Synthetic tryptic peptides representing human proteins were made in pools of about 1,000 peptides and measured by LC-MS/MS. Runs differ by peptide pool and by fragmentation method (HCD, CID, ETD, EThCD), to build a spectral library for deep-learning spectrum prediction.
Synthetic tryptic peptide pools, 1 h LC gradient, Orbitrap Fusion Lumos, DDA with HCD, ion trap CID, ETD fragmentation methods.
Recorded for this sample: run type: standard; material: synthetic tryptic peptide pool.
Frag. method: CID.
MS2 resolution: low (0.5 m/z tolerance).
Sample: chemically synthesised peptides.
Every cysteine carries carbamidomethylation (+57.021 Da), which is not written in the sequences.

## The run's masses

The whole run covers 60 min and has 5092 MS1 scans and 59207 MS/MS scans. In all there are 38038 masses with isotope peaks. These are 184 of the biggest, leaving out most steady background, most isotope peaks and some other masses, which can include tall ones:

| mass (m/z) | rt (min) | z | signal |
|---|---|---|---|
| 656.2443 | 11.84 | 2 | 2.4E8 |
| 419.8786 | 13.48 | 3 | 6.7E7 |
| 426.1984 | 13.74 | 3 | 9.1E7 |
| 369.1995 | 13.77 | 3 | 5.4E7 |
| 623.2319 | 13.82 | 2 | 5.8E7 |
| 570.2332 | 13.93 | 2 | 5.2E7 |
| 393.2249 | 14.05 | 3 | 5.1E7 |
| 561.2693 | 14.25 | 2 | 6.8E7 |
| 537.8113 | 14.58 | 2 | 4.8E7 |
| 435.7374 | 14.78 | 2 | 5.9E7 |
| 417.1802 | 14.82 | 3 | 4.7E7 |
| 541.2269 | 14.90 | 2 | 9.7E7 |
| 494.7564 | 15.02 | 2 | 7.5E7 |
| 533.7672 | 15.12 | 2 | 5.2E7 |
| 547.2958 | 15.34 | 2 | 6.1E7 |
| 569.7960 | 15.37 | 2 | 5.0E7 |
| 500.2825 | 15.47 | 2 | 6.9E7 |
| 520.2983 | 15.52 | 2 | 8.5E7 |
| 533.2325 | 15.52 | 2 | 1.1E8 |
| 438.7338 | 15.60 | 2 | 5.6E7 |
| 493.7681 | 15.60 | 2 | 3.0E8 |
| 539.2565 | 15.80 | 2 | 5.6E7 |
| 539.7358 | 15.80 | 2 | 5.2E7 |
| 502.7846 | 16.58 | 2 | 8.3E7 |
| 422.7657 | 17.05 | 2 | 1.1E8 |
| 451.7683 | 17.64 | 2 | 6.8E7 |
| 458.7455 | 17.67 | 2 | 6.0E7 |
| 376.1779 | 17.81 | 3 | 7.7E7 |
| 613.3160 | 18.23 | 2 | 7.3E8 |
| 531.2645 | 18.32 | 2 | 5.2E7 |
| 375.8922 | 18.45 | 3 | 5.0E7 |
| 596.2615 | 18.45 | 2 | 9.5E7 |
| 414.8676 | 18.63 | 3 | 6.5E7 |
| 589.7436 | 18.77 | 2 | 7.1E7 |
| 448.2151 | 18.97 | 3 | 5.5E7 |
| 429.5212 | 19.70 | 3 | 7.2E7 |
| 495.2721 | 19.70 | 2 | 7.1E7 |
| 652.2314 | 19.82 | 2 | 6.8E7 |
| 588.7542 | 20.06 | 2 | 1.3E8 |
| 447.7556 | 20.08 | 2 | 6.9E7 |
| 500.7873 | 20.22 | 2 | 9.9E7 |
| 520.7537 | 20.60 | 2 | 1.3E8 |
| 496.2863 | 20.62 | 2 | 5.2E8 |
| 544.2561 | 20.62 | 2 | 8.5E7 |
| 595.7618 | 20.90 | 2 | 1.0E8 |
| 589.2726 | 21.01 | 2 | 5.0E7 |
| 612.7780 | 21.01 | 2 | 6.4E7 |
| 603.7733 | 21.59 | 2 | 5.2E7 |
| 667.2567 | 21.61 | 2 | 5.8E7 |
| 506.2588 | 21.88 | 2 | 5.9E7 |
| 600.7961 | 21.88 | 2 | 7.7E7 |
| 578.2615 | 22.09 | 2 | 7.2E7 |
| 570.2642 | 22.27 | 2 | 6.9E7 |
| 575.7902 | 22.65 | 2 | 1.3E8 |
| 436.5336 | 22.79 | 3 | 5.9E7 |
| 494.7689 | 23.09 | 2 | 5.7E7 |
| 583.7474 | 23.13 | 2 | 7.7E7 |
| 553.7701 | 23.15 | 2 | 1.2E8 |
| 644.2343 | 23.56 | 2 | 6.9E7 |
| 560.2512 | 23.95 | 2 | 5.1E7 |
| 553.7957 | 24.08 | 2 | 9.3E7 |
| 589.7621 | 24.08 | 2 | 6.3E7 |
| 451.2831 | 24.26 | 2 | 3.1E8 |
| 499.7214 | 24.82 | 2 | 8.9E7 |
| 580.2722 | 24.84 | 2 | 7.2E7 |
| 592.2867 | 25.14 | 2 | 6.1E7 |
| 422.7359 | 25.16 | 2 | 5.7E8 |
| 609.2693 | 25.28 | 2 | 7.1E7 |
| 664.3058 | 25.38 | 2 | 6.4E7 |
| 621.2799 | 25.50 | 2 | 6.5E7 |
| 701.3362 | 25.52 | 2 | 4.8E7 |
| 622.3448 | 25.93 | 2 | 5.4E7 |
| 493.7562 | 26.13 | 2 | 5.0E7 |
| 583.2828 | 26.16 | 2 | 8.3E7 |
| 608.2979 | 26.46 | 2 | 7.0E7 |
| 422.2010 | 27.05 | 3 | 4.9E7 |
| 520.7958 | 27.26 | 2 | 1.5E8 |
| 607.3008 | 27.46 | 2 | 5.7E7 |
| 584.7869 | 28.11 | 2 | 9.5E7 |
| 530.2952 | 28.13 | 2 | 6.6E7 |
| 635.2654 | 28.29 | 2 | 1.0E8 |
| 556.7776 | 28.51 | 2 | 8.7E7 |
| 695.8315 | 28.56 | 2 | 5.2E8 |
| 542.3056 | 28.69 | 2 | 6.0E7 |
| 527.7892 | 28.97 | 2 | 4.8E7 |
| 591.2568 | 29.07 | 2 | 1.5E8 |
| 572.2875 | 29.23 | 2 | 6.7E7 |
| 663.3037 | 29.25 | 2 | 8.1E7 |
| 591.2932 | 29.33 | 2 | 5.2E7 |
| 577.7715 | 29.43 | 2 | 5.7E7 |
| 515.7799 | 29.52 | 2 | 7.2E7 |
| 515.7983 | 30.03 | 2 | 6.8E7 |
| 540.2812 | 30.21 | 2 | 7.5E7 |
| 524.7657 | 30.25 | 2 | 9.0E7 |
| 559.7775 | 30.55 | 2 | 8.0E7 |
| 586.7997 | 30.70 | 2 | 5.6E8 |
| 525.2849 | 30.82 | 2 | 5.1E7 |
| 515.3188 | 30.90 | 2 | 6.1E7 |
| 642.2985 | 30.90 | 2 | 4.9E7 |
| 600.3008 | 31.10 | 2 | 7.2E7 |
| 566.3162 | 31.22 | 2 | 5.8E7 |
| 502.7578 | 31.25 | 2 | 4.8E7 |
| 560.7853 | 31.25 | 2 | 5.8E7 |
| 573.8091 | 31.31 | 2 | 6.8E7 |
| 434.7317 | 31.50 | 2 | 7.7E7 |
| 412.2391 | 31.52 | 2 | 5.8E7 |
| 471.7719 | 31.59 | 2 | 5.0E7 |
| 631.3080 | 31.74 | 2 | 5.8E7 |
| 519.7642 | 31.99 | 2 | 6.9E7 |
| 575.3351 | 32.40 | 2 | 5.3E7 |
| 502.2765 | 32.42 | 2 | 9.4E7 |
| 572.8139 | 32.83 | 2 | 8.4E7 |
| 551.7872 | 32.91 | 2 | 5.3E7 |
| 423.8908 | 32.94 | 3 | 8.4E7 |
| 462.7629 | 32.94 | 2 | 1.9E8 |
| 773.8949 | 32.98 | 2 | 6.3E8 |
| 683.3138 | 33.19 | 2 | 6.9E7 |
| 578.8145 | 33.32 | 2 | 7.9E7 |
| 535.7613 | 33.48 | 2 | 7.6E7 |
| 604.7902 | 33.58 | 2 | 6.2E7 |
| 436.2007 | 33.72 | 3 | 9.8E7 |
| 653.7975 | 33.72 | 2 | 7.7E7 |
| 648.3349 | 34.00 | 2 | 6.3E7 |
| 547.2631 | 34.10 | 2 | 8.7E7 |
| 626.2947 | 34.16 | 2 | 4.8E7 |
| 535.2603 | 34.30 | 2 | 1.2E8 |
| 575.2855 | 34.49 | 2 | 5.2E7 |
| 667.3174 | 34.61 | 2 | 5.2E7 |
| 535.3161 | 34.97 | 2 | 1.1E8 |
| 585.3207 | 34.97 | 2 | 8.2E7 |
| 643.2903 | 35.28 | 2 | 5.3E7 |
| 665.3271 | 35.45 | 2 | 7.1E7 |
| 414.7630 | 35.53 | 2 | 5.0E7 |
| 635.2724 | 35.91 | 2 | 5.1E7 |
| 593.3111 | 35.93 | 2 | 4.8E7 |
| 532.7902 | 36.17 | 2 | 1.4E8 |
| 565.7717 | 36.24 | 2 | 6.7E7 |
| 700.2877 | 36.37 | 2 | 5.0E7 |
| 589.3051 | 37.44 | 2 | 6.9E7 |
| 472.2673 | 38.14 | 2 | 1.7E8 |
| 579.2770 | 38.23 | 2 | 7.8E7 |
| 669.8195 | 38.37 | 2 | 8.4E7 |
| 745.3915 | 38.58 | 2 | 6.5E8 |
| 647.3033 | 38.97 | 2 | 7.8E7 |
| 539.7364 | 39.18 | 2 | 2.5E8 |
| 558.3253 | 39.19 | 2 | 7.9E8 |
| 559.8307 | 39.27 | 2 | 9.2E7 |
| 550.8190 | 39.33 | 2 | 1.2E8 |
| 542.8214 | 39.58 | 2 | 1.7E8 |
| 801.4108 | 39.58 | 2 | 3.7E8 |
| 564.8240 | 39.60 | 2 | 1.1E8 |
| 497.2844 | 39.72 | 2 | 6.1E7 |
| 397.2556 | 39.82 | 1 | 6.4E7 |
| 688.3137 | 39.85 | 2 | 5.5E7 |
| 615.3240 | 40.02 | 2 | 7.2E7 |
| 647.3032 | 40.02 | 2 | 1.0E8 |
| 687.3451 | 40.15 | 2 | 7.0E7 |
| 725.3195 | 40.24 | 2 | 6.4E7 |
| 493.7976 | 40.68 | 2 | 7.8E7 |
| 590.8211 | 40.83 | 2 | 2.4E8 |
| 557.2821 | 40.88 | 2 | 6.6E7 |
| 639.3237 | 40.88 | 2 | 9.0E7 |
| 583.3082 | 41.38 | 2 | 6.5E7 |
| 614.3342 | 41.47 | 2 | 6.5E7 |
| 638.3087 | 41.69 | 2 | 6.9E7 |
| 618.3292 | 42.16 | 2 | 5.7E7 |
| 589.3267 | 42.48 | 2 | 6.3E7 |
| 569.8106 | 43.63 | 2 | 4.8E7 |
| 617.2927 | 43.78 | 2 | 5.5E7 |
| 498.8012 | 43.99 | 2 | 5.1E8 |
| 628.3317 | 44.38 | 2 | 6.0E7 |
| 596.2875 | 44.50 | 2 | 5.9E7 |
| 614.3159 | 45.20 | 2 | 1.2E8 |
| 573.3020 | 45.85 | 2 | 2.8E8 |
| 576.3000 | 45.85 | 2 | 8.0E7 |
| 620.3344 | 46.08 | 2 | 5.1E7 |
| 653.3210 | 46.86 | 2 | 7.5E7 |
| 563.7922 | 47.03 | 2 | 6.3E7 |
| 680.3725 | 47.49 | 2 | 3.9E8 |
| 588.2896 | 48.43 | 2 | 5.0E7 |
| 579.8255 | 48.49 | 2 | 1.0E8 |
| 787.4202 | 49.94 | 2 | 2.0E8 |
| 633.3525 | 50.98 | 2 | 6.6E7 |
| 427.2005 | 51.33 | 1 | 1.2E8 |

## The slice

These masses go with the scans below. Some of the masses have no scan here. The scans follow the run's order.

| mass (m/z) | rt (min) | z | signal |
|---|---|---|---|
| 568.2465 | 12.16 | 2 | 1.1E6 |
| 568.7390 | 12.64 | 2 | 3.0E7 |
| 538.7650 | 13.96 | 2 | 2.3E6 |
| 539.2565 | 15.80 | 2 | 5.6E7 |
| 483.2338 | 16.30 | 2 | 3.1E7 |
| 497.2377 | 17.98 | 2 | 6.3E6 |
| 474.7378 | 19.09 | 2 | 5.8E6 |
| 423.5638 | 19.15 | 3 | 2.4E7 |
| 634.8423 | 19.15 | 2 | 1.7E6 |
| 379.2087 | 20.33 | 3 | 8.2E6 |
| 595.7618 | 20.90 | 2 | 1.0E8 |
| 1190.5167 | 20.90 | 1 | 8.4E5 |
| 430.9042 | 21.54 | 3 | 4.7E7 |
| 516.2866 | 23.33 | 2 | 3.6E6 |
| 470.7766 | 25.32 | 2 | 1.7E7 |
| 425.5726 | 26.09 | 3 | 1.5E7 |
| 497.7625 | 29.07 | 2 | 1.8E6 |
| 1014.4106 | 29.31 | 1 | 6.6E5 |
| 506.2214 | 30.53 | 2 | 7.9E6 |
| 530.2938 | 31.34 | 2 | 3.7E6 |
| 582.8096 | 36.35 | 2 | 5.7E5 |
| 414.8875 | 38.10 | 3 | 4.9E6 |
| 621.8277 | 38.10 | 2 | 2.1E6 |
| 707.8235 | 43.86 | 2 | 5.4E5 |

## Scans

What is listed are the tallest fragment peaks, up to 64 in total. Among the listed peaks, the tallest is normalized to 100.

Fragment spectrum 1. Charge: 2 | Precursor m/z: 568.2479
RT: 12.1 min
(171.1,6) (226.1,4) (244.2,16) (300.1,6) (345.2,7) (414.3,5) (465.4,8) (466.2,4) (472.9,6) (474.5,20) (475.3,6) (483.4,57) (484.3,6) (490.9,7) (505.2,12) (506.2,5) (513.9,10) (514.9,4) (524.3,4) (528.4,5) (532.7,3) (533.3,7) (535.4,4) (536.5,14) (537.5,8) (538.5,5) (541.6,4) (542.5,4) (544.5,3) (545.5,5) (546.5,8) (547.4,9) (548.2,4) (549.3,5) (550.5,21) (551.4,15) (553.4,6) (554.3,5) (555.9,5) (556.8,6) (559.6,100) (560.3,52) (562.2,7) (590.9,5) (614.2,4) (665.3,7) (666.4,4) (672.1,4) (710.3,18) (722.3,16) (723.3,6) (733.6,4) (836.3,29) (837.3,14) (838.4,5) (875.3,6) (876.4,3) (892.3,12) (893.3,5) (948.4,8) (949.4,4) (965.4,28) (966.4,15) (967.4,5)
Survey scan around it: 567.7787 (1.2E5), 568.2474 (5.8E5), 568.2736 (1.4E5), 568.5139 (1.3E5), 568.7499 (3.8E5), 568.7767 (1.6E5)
Interpreted peaks:
171.1	b2
226.1	y2-H2O
244.2	y2
300.1	b3
345.2	y3
414.3	b4
483.4	y8^2
505.2	y4
506.2	y4 iso1
559.6	p-H2O^2
614.2	b6-NH3
665.3	y5
666.4	y5 iso1
722.3	y6
723.3	y6 iso1
836.3	y7
837.3	y7 iso1
875.3	b8-NH3
876.4	b8-NH3 iso1
892.3	b8
893.3	b8 iso1
948.4	y8-NH3
949.4	y8-NH3 iso1
965.4	y8
966.4	y8 iso1
Top candidate: AVENGCCTPK - 99%

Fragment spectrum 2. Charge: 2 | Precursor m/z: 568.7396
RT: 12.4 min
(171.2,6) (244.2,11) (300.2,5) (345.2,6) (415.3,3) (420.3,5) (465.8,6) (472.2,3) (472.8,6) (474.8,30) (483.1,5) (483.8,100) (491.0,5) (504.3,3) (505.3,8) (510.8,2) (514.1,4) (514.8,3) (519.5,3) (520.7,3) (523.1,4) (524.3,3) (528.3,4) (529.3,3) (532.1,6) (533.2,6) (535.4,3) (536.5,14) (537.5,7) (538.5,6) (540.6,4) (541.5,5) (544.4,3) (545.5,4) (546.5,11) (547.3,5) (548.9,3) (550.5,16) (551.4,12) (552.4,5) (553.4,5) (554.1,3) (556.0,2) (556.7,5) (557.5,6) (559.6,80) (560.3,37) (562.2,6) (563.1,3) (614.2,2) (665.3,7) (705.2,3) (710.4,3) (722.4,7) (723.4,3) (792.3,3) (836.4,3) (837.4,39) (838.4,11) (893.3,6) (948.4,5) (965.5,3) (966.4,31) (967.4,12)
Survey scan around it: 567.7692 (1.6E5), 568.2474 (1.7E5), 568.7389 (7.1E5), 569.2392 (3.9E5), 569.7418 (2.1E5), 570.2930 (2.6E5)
Compared with scan 1, this peptide measures about 0.98 Da heavier. Shared peaks include that scan's b2, b3, y2, y3, y4, y5, y6 and y8^2.
Interpreted peaks:
171.2	b2
244.2	y2
300.2	b3
345.2	y3
415.3	b4
472.2	b5
474.8	y8-H2O^2
483.8	y8^2
505.3	y4
559.6	p-H2O^2
614.2	b6-H2O
665.3	y5
722.4	y6
723.4	y6 iso1
792.3	b7
837.4	y7
838.4	y7 iso1
893.3	b8
948.4	y8-H2O
966.4	y8
967.4	y8 iso1
Top candidate: AVEN[+0.9840]GCCTPK - 99%

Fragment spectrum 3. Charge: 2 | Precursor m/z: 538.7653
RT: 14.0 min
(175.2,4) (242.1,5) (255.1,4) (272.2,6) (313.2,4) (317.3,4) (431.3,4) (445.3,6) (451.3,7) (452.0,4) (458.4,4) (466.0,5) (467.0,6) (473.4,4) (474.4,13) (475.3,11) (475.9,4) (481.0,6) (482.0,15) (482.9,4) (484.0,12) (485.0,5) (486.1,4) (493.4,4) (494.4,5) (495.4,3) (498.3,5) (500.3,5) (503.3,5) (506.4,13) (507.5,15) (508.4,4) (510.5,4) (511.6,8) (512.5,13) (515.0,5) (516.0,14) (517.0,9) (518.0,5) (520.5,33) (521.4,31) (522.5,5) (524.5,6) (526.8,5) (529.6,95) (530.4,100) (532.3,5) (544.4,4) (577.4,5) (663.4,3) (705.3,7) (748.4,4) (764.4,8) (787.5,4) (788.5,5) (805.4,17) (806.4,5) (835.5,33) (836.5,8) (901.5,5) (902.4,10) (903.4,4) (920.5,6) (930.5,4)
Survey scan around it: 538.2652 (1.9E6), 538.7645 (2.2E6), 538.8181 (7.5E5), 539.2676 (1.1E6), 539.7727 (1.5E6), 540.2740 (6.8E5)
Interpreted peaks:
175.2	y1
500.3	y5
506.4	b4
529.6	p-H2O^2
577.4	b5
748.4	b7
805.4	y8 or b8
902.4	b9
920.5	y9
Top candidate: RDSFAGNGPR - 99%

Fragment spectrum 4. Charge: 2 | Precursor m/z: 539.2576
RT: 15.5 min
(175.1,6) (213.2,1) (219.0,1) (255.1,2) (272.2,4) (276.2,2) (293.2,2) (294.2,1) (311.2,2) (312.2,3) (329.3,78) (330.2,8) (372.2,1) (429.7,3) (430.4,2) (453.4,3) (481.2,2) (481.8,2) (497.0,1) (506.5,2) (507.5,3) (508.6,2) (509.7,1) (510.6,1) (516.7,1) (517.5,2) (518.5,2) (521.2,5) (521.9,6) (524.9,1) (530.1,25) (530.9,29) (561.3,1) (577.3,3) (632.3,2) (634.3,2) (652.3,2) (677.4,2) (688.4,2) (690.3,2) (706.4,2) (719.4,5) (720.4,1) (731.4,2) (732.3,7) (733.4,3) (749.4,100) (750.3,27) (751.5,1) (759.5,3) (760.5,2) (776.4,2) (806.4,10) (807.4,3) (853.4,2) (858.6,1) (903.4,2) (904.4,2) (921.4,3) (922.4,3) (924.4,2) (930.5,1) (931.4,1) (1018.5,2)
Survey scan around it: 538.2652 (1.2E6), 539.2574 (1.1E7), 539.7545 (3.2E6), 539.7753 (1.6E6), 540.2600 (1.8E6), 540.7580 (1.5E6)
Interpreted peaks:
175.1	y1
312.2	y3-NH3
329.3	y3
530.1	p-H2O^2
577.3	b5
719.4	y7
720.4	y7 iso1
732.3	b7-NH3
733.4	b7-NH3 iso1
749.4	b7
750.3	b7 iso1
806.4	y8 or b8
904.4	y9-NH3
921.4	y9
Top candidate: RDSFAGN[+0.9840]GPR - 99%

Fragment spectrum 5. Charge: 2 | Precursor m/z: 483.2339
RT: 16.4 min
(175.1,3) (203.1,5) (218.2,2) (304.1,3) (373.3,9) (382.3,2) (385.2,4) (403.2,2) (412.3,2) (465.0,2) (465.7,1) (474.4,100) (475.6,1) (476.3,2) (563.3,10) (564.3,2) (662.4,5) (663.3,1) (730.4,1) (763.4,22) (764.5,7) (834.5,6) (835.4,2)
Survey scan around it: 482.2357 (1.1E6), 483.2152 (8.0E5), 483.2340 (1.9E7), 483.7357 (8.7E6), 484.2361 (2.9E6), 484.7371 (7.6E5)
Interpreted peaks:
175.1	a2
203.1	b2
218.2	y2
304.1	b3
373.3	y7-H2O^2
385.2	b4-H2O
403.2	b4
474.4	p-H2O^2
563.3	y5
564.3	y5 iso1
662.4	y6
663.3	y6 iso1
730.4	b7-H2O
763.4	y7
764.5	y7 iso1
834.5	y8
835.4	y8 iso1
Top candidate: MATVSEEAK - 99%

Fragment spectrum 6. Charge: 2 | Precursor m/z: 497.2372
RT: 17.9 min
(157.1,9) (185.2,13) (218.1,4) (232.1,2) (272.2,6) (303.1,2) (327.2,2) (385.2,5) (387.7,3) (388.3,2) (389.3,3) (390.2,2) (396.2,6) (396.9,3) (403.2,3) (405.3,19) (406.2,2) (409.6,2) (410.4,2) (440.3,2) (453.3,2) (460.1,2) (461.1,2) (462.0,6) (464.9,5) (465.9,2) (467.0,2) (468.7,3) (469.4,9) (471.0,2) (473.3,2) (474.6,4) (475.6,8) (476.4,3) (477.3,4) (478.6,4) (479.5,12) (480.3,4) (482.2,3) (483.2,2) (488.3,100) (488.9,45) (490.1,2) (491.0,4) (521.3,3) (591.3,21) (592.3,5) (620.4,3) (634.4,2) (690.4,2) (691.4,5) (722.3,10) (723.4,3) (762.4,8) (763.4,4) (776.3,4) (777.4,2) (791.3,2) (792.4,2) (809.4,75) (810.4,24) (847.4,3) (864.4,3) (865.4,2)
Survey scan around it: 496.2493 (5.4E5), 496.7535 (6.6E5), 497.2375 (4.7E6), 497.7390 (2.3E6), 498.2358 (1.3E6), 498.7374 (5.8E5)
Interpreted peaks:
157.1	a2
185.2	b2
218.1	y2
272.2	b3
385.2	b4-H2O
403.2	b4
405.3	y8^2
477.3	y5
488.3	p-H2O^2
591.3	y6
592.3	y6 iso1
722.3	y7
723.4	y7 iso1
776.3	b8
777.4	b8 iso1
791.3	y8-H2O
792.4	y8-NH3
809.4	y8
810.4	y8 iso1
847.4	b9
Top candidate: ALSMNSGN[+0.9840]AK - 60% / ALSMN[+0.9840]SGNAK - 35%
Localization is not certain.

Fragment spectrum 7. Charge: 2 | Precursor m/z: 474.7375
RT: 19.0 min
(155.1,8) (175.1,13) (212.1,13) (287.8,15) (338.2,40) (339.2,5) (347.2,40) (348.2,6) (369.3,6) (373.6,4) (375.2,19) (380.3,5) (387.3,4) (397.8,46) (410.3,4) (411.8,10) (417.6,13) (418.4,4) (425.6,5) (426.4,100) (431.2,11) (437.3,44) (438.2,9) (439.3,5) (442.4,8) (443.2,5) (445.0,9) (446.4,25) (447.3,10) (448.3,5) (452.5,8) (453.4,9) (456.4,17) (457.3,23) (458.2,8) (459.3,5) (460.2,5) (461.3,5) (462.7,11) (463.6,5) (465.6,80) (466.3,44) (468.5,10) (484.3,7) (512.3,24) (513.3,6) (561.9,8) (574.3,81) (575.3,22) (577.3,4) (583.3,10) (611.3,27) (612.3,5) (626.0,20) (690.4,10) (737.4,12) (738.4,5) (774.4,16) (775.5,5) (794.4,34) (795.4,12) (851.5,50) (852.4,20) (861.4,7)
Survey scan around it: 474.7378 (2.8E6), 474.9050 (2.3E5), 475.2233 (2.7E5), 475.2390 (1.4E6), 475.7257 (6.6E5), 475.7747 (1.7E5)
Interpreted peaks:
155.1	b2
175.1	y1
212.1	b3
287.8	y4^2
338.2	y2
369.3	y5^2
375.2	b4
397.8	y6^2
426.4	y7^2
437.3	y3
438.2	y3 iso1
465.6	p-H2O^2
484.3	a5
512.3	b5
513.3	b5 iso1
574.3	y4
575.3	y4 iso1
583.3	a6
611.3	b6
612.3	b6 iso1
737.4	y5
738.4	y5 iso1
774.4	b7
775.5	b7 iso1
794.4	y6
795.4	y6 iso1
851.5	y7
852.4	y7 iso1
Top candidate: PGGYHVYR - 99%

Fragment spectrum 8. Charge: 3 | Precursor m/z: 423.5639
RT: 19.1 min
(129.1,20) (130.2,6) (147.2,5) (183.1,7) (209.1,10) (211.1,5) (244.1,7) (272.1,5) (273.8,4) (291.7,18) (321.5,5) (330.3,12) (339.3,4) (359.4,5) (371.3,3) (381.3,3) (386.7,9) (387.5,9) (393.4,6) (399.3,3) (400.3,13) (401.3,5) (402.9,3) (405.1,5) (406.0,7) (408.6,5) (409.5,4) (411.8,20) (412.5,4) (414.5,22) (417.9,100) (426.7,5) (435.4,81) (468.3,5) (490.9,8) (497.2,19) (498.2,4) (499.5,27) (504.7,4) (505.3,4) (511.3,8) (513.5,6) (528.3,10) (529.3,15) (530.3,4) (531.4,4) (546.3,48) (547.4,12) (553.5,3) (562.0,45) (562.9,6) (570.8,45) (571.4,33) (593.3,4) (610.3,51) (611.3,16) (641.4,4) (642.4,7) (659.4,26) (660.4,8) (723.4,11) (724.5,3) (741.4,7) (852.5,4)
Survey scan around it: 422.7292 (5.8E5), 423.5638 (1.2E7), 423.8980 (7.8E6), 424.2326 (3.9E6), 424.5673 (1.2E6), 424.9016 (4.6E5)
Interpreted peaks:
129.1	y1-H2O
147.2	y1
209.1	y3^2
272.1	b2
330.3	y5^2
386.7	y6^2 or y9^3
399.3	y3-H2O
400.3	b3 or y3-NH3
435.4	y7^2
497.2	b4
498.2	b4 iso1
499.5	y8^2
528.3	y4-H2O
529.3	y4-NH3
530.3	y4-NH3 iso1
546.3	y4
547.4	y4 iso1
562.0	b9^2
593.3	b5-NH3
610.3	b5
611.3	b5 iso1
641.4	y5-H2O
659.4	y5
660.4	y5 iso1
723.4	b6
724.5	b6 iso1
852.5	b7
Top candidate: [-17.0265]-QCKPLLERNK - 99%

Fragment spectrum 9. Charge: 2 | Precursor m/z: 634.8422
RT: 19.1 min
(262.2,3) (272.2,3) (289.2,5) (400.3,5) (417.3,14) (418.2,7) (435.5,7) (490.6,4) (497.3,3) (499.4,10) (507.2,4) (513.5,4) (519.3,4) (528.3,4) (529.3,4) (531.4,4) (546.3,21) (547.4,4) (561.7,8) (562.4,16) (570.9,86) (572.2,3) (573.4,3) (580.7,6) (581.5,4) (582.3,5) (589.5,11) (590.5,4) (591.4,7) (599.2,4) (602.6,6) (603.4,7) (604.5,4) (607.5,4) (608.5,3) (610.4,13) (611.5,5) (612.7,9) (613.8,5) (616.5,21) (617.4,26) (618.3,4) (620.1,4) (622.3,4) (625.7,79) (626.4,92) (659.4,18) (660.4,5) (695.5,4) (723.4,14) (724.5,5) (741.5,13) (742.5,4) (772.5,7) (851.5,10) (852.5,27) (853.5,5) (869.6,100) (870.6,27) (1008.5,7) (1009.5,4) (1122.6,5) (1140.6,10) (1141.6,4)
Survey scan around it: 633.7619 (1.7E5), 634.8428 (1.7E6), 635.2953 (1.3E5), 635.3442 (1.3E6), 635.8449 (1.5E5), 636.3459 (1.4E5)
Same neutral mass as scan 8, at another charge and at about the same time. Recurring here: scan 8's b2, b4, b5, b6, y4, y5 and y8^2.
Interpreted peaks:
272.2	b2
417.3	y3
497.3	b4
499.4	y8^2
528.3	y4-H2O
529.3	y4-NH3
546.3	y4
547.4	y4 iso1
582.3	a5
610.4	b5
611.5	b5 iso1
625.7	p-H2O^2
659.4	y5
660.4	y5 iso1
723.4	b6
724.5	b6 iso1
772.5	y6
851.5	y7-H2O
852.5	b7 or y7-NH3
869.6	y7
870.6	y7 iso1
1008.5	b8
1009.5	b8 iso1
1122.6	b9
1140.6	y9-NH3
1141.6	y9-NH3 iso1
Top candidate: [-17.0265]-QCKPLLERNK - 99%

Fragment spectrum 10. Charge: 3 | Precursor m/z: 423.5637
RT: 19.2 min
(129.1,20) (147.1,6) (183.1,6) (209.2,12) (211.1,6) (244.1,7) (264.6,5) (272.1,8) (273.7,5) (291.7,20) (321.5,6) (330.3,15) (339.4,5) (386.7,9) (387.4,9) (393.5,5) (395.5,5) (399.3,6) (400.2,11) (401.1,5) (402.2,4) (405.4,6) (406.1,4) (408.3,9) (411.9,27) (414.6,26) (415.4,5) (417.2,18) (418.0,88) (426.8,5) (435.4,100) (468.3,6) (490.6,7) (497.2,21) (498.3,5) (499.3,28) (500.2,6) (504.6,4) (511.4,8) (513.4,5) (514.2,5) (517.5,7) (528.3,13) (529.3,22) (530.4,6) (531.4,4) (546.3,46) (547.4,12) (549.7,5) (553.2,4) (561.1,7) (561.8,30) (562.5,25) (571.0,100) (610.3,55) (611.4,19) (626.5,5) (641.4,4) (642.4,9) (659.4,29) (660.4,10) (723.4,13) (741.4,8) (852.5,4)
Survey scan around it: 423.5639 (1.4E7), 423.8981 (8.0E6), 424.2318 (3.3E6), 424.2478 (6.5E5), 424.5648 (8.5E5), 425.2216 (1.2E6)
Same neutral mass as scan 9, in a different charge state and at about the same time. The peaks in common include that scan's b2, b4, b5, b6, y3, y4, y5 and y8^2.
Interpreted peaks:
129.1	y1-H2O
147.1	y1
209.2	y3^2
272.1	b2
273.7	y4^2
330.3	y5^2
386.7	y6^2 or y9^3
400.2	b3
417.2	y3
435.4	y7^2
497.2	b4
498.3	b4 iso1
499.3	y8^2
528.3	y4-H2O
529.3	y4-NH3
530.4	y4-NH3 iso1
546.3	y4
547.4	y4 iso1
561.8	b9^2
610.3	b5
611.4	b5 iso1
641.4	y5-H2O
642.4	y5-NH3
659.4	y5
660.4	y5 iso1
723.4	b6
Top candidate: [-17.0265]-QCKPLLERNK - 99%

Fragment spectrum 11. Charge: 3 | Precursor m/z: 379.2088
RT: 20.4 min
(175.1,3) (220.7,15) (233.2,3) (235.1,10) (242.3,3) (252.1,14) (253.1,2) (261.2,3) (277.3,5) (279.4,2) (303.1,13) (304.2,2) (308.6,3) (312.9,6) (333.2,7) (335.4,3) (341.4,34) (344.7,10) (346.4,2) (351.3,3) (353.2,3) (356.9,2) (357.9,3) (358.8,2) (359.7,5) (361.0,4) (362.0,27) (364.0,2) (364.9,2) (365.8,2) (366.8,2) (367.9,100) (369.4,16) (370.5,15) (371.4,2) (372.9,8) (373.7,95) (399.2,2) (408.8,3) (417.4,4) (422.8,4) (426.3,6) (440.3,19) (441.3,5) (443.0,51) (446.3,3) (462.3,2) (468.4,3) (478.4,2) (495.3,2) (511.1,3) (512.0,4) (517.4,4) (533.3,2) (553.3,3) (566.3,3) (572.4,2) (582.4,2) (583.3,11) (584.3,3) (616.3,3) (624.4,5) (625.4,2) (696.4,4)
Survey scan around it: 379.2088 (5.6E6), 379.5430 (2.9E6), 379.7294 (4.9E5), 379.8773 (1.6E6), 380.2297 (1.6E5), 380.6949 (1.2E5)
Interpreted peaks:
175.1	y1
220.7	y3^2
235.1	b2-NH3
252.1	b2
277.3	y4^2
303.1	y2
341.4	y8^3
369.4	y6^2
399.2	b3
440.3	y3
441.3	y3 iso1
443.0	y7^2
553.3	y4
583.3	b5
584.3	b5 iso1
624.4	y5
625.4	y5 iso1
696.4	b6
Top candidate: NHFLAIHQR - 99%

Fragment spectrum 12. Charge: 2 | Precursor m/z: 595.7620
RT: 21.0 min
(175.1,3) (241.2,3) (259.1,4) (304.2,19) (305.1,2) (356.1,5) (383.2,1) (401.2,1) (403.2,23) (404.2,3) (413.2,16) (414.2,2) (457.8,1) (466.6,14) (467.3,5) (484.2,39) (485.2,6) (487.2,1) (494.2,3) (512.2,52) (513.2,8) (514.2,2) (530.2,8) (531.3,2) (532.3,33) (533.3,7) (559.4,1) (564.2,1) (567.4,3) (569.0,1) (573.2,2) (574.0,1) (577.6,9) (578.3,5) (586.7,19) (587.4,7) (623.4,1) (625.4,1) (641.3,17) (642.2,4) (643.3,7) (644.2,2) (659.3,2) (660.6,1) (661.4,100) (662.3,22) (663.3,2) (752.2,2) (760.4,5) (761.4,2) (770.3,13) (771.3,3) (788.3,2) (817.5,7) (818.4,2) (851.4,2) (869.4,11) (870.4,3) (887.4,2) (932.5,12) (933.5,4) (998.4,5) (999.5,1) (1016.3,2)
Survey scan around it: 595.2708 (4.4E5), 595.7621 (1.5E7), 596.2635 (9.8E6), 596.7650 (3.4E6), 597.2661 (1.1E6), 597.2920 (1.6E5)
Interpreted peaks:
175.1	y1
241.2	b2-H2O
259.1	b2
304.2	y2
356.1	b3-H2O
403.2	y3
404.2	y3 iso1
413.2	b4-H2O
414.2	b4-H2O iso1
466.6	y8^2
512.2	b5-H2O
513.2	b5-H2O iso1
530.2	b5
532.3	y4
533.3	y4 iso1
586.7	p-H2O^2
641.3	b6-H2O
642.2	b6-H2O iso1
643.3	y5-H2O
659.3	b6
661.4	y5
662.3	y5 iso1
760.4	y6
761.4	y6 iso1
770.3	b7-H2O
771.3	b7-H2O iso1
788.3	b7
817.5	y7
818.4	y7 iso1
869.4	b8-H2O
932.5	y8
933.5	y8 iso1
998.4	b9-H2O
999.5	b9-H2O iso1
Top candidate: EEDGVEEVER - 99%

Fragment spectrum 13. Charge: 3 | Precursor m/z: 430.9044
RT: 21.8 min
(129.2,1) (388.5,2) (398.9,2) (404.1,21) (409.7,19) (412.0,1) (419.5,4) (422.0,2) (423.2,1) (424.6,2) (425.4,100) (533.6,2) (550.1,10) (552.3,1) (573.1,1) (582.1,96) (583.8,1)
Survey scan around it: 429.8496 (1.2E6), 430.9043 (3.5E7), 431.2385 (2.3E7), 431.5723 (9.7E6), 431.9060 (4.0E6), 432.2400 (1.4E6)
Interpreted peaks:
398.9	y6^2
533.6	y8^2
550.1	b9-H2O^2
582.1	y9^2
Top candidate: KPRIPM[+15.9949]ETFR - 99%

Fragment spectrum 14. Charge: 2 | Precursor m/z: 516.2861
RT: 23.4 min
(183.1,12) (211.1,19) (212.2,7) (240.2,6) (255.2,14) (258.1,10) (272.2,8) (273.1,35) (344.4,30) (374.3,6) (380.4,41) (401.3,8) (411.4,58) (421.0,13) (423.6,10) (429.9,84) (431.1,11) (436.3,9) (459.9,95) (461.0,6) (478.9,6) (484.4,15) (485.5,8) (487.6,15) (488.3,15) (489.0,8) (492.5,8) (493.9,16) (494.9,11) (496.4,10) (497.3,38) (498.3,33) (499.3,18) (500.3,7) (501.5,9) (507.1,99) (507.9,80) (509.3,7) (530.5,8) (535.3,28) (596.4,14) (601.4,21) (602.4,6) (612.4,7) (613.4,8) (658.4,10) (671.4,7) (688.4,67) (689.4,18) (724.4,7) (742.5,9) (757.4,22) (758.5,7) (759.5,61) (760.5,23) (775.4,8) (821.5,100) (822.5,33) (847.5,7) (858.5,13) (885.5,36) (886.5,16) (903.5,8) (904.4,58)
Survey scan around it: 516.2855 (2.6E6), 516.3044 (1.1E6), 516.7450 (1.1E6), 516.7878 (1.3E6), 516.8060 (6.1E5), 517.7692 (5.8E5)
Interpreted peaks:
255.2	b2-H2O
273.1	b2
374.3	y3
380.4	y7^2
429.9	y8^2
507.1	p-H2O^2
530.5	y4
601.4	y5
602.4	y5 iso1
658.4	b6
671.4	y6-NH3
688.4	y6
689.4	y6 iso1
742.5	y7-NH3
757.4	b7
758.5	b7 iso1
759.5	y7
760.5	y7 iso1
858.5	y8
885.5	b8
886.5	b8 iso1
Top candidate: [+42.0106]-MVASARVQK - 99%

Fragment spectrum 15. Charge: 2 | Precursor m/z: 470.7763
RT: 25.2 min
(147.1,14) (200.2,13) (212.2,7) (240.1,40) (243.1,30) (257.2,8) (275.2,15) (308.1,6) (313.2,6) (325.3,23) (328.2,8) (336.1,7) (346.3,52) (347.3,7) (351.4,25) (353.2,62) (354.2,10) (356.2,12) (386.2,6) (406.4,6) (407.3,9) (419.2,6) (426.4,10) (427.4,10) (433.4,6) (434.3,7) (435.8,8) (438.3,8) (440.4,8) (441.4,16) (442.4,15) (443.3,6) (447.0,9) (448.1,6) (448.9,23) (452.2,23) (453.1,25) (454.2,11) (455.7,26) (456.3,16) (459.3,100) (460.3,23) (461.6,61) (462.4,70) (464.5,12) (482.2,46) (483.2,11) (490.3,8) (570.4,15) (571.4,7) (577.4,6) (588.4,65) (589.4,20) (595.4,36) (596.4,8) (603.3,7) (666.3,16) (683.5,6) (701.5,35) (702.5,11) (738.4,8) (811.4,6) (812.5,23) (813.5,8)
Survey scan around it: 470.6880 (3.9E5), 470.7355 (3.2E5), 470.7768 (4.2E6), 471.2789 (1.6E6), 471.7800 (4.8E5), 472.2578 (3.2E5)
Interpreted peaks:
147.1	y1
212.2	a2
240.1	b2
257.2	y2-H2O
275.2	y2
325.3	a3
328.2	y3-H2O
336.1	b3-NH3
346.3	y3
351.4	y6^2
353.2	b3
354.2	b3 iso1
459.3	y4
460.3	y4 iso1
461.6	p-H2O^2
482.2	b4
483.2	b4 iso1
570.4	y5-H2O
577.4	b5-H2O
588.4	y5
589.4	y5 iso1
595.4	b5
596.4	b5 iso1
666.3	b6
683.5	y6-H2O
701.5	y6
702.5	y6 iso1
812.5	y7-NH3
813.5	y7-NH3 iso1
Top candidate: [-17.0265]-QQLELAKK - 99%

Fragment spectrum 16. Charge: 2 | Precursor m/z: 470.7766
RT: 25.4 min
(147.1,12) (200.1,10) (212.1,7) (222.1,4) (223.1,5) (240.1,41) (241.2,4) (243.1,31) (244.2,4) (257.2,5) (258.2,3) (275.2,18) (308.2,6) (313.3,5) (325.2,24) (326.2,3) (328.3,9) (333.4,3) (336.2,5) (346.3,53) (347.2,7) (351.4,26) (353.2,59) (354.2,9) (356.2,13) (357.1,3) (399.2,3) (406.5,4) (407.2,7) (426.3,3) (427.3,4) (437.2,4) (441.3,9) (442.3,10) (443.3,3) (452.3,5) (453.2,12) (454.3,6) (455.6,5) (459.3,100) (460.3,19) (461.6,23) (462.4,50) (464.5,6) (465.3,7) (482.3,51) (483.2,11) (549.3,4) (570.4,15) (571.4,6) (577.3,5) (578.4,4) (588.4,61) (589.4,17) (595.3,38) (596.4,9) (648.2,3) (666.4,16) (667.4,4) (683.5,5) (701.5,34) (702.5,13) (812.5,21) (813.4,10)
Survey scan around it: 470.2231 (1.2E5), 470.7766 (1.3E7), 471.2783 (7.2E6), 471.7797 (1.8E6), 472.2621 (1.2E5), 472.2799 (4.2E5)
Same precursor as scan 15 and at about the same time. The peaks in common include that scan's b6, y1, y2, y3, y4, y5, y6 and y6^2.
Interpreted peaks:
147.1	y1
212.1	a2
222.1	b2-H2O
223.1	b2-NH3
240.1	b2
257.2	y2-H2O
275.2	y2
325.2	a3
328.3	y3-H2O
336.2	b3-NH3
346.3	y3
351.4	y6^2
353.2	b3
354.2	b3 iso1
441.3	y4-H2O
442.3	y4-NH3
443.3	y4-NH3 iso1
459.3	y4
460.3	y4 iso1
461.6	p-H2O^2
482.3	b4
483.2	b4 iso1
570.4	y5-H2O
577.3	b5-H2O
588.4	y5
589.4	y5 iso1
595.3	b5
596.4	b5 iso1
666.4	b6
667.4	b6 iso1
683.5	y6-H2O
701.5	y6
702.5	y6 iso1
812.5	y7-NH3
813.4	y7-NH3 iso1
Top candidate: [-17.0265]-QQLELAKK - 99%

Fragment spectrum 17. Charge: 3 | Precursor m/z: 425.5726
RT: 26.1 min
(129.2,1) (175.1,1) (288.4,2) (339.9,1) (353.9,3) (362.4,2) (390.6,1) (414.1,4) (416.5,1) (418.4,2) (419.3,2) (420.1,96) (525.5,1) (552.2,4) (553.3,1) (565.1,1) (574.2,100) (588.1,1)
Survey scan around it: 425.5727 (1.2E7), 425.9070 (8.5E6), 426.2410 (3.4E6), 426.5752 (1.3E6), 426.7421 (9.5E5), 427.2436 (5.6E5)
Interpreted peaks:
552.2	y4
553.3	y4 iso1
574.2	y9^2
Top candidate: KPRIPMETFR - 99%

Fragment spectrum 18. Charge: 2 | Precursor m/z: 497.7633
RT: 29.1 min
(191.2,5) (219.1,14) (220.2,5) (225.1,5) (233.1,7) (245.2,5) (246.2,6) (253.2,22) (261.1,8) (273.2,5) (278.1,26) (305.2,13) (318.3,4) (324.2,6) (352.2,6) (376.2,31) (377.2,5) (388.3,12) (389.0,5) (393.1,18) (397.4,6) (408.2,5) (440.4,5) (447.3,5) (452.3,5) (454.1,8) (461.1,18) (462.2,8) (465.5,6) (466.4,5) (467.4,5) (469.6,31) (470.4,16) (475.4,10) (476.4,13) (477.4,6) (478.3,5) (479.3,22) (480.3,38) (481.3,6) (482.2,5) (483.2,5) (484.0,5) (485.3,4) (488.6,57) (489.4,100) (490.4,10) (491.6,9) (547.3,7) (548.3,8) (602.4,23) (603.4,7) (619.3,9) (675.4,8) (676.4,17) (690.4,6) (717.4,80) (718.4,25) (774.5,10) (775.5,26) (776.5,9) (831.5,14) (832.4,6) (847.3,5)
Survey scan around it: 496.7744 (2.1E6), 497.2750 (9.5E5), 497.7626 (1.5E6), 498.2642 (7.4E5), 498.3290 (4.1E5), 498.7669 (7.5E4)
Interpreted peaks:
245.2	y5^2
261.1	b2-NH3
278.1	b2
305.2	y3
376.2	y4
377.2	y4 iso1
393.1	b3
488.6	p-H2O^2
489.4	y5
490.4	y5 iso1
602.4	y6
603.4	y6 iso1
619.3	b5
690.4	b6
717.4	y7
718.4	y7 iso1
831.5	y8
832.4	y8 iso1
Top candidate: YNDLLASAK - 99%

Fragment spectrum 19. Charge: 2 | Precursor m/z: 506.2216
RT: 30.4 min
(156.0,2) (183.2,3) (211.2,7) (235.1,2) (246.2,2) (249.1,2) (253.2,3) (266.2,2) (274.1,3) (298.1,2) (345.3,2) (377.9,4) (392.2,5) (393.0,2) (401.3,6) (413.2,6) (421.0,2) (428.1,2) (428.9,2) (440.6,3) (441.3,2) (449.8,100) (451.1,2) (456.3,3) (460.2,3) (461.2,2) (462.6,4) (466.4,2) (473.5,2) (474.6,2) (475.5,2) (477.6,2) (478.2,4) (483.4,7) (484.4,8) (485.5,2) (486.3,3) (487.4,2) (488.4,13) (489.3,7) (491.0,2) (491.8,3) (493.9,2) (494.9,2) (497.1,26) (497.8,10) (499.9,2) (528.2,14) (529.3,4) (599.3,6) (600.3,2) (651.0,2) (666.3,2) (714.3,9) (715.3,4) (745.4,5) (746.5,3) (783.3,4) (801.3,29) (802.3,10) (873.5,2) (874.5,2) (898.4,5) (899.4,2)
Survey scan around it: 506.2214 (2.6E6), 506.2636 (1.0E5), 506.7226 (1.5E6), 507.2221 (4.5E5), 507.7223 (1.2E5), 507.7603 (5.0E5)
Interpreted peaks:
156.0	y1
183.2	a2
211.2	b2
253.2	y2
401.3	y6^2
413.2	y3
449.8	y7^2
456.3	a4
484.4	b4
485.5	b4 iso1
497.1	p-H2O^2
528.2	y4
529.3	y4 iso1
599.3	b5
600.3	b5 iso1
714.3	y5
715.3	y5 iso1
783.3	y6-H2O
801.3	y6
802.3	y6 iso1
898.4	y7
899.4	y7 iso1
Top candidate: LPSWDCPH - 99%

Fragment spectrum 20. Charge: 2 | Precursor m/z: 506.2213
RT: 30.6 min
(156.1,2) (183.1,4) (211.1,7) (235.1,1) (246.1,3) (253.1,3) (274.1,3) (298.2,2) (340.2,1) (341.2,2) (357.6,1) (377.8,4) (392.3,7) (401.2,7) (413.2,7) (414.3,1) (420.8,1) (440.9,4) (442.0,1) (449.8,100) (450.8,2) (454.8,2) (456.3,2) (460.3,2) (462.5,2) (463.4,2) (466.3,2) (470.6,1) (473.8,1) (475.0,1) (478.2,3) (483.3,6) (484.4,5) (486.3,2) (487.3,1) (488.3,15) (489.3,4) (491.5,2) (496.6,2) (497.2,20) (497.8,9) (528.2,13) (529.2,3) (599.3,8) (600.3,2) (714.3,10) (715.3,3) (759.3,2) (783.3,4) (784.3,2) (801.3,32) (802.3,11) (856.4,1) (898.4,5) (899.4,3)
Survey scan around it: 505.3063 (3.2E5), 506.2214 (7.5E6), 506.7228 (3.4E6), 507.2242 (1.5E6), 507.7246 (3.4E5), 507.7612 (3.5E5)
The same precursor as scan 19 and at about the same time. Recurring here: that scan's y2, y3, y4, y5, y6, y6^2, y7 and y7^2.
Interpreted peaks:
156.1	y1
183.1	a2
211.1	b2
253.1	y2
298.2	b3
401.2	y6^2
413.2	y3
414.3	y3 iso1
449.8	y7^2
456.3	a4
497.2	p-H2O^2
528.2	y4
529.2	y4 iso1
599.3	b5
600.3	b5 iso1
714.3	y5
715.3	y5 iso1
759.3	b6
783.3	y6-H2O
784.3	y6-H2O iso1
801.3	y6
802.3	y6 iso1
856.4	b7
898.4	y7
899.4	y7 iso1
Top candidate: LPSWDCPH - 99%

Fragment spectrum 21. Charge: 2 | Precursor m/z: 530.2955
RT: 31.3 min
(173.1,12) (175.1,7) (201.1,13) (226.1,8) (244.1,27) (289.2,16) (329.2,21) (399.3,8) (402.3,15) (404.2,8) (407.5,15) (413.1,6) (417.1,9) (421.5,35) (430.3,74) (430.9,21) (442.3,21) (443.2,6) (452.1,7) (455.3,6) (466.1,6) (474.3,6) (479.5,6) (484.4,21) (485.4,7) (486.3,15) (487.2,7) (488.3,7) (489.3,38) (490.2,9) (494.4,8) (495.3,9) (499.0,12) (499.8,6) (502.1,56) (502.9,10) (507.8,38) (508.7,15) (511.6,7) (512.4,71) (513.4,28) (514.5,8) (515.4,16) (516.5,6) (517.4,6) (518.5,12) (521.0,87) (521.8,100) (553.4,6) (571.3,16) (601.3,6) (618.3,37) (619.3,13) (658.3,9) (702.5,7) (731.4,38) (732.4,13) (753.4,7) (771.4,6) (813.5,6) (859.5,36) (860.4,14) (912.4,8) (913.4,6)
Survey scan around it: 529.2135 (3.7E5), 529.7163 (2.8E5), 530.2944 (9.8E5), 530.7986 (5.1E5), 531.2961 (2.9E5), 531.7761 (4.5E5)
Interpreted peaks:
173.1	a2
175.1	y1
201.1	b2
289.2	y2
329.2	b3
402.3	y3
430.3	y7^2
442.3	b4
443.2	b4 iso1
489.3	y4
490.2	y4 iso1
521.0	p-H2O^2
553.4	b5-H2O
571.3	b5
601.3	y5-NH3
618.3	y5
619.3	y5 iso1
658.3	b6
731.4	y6
732.4	y6 iso1
753.4	b7-H2O
771.4	b7
859.5	y7
860.4	y7 iso1
Top candidate: ISQLESLNR - 99%

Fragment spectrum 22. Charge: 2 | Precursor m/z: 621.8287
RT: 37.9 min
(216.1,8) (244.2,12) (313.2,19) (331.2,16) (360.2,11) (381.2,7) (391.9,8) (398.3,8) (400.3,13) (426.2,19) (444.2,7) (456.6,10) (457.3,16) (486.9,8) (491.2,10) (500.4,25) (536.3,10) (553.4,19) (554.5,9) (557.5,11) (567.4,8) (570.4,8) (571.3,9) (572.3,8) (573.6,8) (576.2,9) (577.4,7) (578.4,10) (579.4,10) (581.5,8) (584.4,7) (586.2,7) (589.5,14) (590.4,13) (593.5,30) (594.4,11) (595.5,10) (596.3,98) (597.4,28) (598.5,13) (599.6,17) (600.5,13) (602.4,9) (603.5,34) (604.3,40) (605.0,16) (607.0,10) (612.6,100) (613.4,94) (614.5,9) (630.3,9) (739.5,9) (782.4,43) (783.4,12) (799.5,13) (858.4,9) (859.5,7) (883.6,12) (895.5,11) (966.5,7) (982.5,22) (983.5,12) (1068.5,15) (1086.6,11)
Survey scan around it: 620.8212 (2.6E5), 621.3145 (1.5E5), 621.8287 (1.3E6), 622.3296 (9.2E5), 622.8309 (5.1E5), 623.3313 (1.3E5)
Interpreted peaks:
216.1	a2
244.2	b2
313.2	b3-H2O
331.2	b3
360.2	y3
400.3	y6^2
426.2	b4-H2O
444.2	b4
500.4	y8^2
584.4	y9-H2O^2
593.5	y9^2
596.3	y5-NH3
597.4	y5-NH3 iso1
612.6	p-H2O^2
630.3	b5
782.4	y6-NH3
783.4	y6-NH3 iso1
799.5	y6
883.6	b7
895.5	y7-NH3
982.5	y8-NH3
983.5	y8-NH3 iso1
1068.5	b9
Top candidate: GWSLWPRQGR - 99%

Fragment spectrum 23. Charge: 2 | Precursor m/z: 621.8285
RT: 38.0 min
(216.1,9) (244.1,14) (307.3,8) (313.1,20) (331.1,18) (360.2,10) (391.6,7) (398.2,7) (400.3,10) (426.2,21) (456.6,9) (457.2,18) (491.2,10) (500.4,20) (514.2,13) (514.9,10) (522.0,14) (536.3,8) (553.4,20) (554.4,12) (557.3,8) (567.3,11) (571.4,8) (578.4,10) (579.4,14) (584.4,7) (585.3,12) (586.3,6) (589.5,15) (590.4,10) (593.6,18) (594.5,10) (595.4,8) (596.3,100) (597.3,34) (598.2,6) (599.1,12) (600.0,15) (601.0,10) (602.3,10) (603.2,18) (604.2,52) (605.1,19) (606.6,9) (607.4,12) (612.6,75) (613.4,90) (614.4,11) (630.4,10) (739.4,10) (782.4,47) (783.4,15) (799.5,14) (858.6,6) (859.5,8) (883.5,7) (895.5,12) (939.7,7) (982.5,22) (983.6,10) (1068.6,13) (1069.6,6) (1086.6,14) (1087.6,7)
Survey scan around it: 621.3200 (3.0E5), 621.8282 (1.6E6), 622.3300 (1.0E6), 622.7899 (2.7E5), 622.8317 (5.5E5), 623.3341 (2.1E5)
The same precursor as scan 22 and at about the same time. Recurring here: that scan's b5, b7, b9, y3, y6, y6^2, y8^2 and y9^2.
Interpreted peaks:
216.1	a2
244.1	b2
307.3	y5^2
313.1	b3-H2O
331.1	b3
360.2	y3
400.3	y6^2
426.2	b4-H2O
500.4	y8^2
584.4	y9-H2O^2
593.6	y9^2
596.3	y5-NH3
597.3	y5-NH3 iso1
602.3	a5
612.6	p-H2O^2
613.4	y5
614.4	y5 iso1
630.4	b5
782.4	y6-NH3
783.4	y6-NH3 iso1
799.5	y6
883.5	b7
895.5	y7-NH3
982.5	y8-NH3
983.6	y8-NH3 iso1
1068.6	b9
1069.6	b9 iso1
Top candidate: GWSLWPRQGR - 99%

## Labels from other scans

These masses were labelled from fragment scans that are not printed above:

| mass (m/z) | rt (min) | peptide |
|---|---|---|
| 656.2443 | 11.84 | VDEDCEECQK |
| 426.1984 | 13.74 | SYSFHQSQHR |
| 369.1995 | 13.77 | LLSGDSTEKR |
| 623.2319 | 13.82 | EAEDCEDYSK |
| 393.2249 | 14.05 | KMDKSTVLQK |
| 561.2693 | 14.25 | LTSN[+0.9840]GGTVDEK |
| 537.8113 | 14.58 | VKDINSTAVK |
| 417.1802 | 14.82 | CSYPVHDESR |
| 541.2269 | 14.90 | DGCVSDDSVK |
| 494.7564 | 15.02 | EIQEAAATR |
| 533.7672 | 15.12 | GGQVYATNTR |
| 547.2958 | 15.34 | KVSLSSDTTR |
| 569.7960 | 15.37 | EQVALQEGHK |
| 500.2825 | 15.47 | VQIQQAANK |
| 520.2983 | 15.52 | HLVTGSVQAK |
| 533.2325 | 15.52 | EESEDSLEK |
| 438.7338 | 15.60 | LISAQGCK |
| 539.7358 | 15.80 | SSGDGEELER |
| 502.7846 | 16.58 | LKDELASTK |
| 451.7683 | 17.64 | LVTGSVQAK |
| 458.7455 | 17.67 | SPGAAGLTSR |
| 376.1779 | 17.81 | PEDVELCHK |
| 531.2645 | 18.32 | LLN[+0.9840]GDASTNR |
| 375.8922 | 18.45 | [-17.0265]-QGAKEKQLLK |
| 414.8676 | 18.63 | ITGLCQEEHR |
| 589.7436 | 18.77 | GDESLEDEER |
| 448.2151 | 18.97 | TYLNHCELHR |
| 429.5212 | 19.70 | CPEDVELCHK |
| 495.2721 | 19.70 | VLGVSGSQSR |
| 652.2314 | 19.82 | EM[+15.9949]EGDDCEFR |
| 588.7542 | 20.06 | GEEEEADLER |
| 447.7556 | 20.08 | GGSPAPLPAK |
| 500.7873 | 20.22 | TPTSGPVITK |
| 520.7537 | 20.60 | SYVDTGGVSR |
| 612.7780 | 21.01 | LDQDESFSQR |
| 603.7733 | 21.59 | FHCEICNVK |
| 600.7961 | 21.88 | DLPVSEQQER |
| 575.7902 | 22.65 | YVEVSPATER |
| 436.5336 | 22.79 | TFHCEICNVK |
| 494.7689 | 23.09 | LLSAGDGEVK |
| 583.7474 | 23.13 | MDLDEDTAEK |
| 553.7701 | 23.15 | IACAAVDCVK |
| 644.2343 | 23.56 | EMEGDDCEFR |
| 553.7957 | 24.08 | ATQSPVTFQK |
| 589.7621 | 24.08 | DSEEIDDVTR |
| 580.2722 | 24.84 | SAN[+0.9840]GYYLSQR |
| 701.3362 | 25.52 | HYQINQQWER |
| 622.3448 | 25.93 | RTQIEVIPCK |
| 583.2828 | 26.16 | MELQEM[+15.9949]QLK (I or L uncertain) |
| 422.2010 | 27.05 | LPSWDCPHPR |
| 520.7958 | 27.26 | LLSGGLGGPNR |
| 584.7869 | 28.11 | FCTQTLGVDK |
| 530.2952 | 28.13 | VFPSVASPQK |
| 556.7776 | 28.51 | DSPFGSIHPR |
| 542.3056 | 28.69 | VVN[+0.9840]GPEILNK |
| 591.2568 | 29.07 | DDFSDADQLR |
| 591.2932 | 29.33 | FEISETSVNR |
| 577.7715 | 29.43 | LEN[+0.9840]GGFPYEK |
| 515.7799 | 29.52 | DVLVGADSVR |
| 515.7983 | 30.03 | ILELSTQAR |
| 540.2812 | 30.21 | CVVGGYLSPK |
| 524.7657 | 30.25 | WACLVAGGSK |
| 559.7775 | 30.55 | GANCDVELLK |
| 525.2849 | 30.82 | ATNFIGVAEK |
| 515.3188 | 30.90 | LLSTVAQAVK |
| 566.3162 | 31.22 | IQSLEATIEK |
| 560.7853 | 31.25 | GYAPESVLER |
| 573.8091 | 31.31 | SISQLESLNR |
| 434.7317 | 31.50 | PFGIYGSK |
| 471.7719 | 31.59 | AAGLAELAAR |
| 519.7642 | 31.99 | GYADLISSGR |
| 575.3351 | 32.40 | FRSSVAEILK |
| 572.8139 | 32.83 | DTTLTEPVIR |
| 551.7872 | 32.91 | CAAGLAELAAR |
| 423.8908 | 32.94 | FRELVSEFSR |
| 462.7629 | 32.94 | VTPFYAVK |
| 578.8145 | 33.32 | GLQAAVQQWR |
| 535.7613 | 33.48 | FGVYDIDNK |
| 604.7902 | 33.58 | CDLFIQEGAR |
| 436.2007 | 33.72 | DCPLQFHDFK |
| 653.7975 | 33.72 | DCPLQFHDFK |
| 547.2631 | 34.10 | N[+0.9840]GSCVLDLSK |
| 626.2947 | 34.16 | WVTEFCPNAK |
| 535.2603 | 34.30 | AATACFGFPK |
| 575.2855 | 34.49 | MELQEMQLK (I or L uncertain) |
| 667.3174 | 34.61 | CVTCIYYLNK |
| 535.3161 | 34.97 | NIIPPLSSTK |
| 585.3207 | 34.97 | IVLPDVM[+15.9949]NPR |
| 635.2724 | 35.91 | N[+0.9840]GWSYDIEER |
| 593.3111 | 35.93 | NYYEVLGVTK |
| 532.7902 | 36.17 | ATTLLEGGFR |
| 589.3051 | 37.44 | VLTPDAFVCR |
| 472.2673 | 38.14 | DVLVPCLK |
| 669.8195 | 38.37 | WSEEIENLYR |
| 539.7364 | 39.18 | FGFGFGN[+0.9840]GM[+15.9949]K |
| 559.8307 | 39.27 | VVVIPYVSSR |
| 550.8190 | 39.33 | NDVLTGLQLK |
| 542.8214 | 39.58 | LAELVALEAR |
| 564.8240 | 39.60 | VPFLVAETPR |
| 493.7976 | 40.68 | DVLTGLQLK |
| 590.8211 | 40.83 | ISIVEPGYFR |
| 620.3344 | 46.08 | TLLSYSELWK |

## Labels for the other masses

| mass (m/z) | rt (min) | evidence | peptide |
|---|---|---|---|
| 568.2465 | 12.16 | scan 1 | AVENGCCTPK |
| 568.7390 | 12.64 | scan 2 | AVEN[+0.9840]GCCTPK |
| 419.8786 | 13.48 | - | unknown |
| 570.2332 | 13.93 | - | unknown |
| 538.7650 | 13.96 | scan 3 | RDSFAGNGPR |
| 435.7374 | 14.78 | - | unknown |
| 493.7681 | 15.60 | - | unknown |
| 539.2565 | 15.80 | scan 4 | RDSFAGN[+0.9840]GPR |
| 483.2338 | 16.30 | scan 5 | MATVSEEAK |
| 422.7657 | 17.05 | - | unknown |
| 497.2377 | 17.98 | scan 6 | ALSMNSGN[+0.9840]AK (site uncertain) |
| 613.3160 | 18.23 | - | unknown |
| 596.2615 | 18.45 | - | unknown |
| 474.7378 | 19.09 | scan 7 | PGGYHVYR |
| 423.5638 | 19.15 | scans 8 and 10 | [-17.0265]-QCKPLLERNK |
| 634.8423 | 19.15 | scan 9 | [-17.0265]-QCKPLLERNK |
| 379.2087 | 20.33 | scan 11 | NHFLAIHQR |
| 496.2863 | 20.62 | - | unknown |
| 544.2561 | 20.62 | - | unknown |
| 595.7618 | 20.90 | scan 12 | EEDGVEEVER |
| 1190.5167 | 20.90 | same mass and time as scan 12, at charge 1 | EEDGVEEVER |
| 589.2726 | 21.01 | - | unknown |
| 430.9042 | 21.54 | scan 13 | KPRIPM[+15.9949]ETFR |
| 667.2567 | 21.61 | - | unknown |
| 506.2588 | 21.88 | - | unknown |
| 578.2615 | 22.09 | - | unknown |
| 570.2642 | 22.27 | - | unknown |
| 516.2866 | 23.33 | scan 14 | [+42.0106]-MVASARVQK |
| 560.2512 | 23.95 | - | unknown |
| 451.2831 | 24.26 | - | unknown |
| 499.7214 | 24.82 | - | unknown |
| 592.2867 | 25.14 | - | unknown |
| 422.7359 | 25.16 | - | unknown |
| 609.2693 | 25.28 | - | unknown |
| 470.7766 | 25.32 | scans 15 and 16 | [-17.0265]-QQLELAKK |
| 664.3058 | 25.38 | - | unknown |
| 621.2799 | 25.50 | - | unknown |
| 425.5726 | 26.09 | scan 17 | KPRIPMETFR |
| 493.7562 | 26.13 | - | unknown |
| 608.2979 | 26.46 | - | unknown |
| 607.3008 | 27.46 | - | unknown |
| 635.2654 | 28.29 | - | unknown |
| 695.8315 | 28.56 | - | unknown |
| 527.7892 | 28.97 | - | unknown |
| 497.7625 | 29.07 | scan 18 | YNDLLASAK |
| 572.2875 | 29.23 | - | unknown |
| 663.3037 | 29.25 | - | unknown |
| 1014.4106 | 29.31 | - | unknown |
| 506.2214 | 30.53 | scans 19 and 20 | LPSWDCPH |
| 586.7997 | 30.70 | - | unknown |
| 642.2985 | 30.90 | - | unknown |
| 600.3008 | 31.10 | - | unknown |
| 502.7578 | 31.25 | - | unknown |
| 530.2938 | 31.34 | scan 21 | ISQLESLNR |
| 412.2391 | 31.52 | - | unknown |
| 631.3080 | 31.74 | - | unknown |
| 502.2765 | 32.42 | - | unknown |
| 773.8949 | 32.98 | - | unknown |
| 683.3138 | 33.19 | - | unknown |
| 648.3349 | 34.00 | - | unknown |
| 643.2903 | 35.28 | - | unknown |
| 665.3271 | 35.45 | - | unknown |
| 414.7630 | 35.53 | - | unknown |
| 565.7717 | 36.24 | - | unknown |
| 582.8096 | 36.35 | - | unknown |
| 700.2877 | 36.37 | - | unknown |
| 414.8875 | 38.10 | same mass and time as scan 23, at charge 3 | GWSLWPRQGR |
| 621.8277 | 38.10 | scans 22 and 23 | GWSLWPRQGR |
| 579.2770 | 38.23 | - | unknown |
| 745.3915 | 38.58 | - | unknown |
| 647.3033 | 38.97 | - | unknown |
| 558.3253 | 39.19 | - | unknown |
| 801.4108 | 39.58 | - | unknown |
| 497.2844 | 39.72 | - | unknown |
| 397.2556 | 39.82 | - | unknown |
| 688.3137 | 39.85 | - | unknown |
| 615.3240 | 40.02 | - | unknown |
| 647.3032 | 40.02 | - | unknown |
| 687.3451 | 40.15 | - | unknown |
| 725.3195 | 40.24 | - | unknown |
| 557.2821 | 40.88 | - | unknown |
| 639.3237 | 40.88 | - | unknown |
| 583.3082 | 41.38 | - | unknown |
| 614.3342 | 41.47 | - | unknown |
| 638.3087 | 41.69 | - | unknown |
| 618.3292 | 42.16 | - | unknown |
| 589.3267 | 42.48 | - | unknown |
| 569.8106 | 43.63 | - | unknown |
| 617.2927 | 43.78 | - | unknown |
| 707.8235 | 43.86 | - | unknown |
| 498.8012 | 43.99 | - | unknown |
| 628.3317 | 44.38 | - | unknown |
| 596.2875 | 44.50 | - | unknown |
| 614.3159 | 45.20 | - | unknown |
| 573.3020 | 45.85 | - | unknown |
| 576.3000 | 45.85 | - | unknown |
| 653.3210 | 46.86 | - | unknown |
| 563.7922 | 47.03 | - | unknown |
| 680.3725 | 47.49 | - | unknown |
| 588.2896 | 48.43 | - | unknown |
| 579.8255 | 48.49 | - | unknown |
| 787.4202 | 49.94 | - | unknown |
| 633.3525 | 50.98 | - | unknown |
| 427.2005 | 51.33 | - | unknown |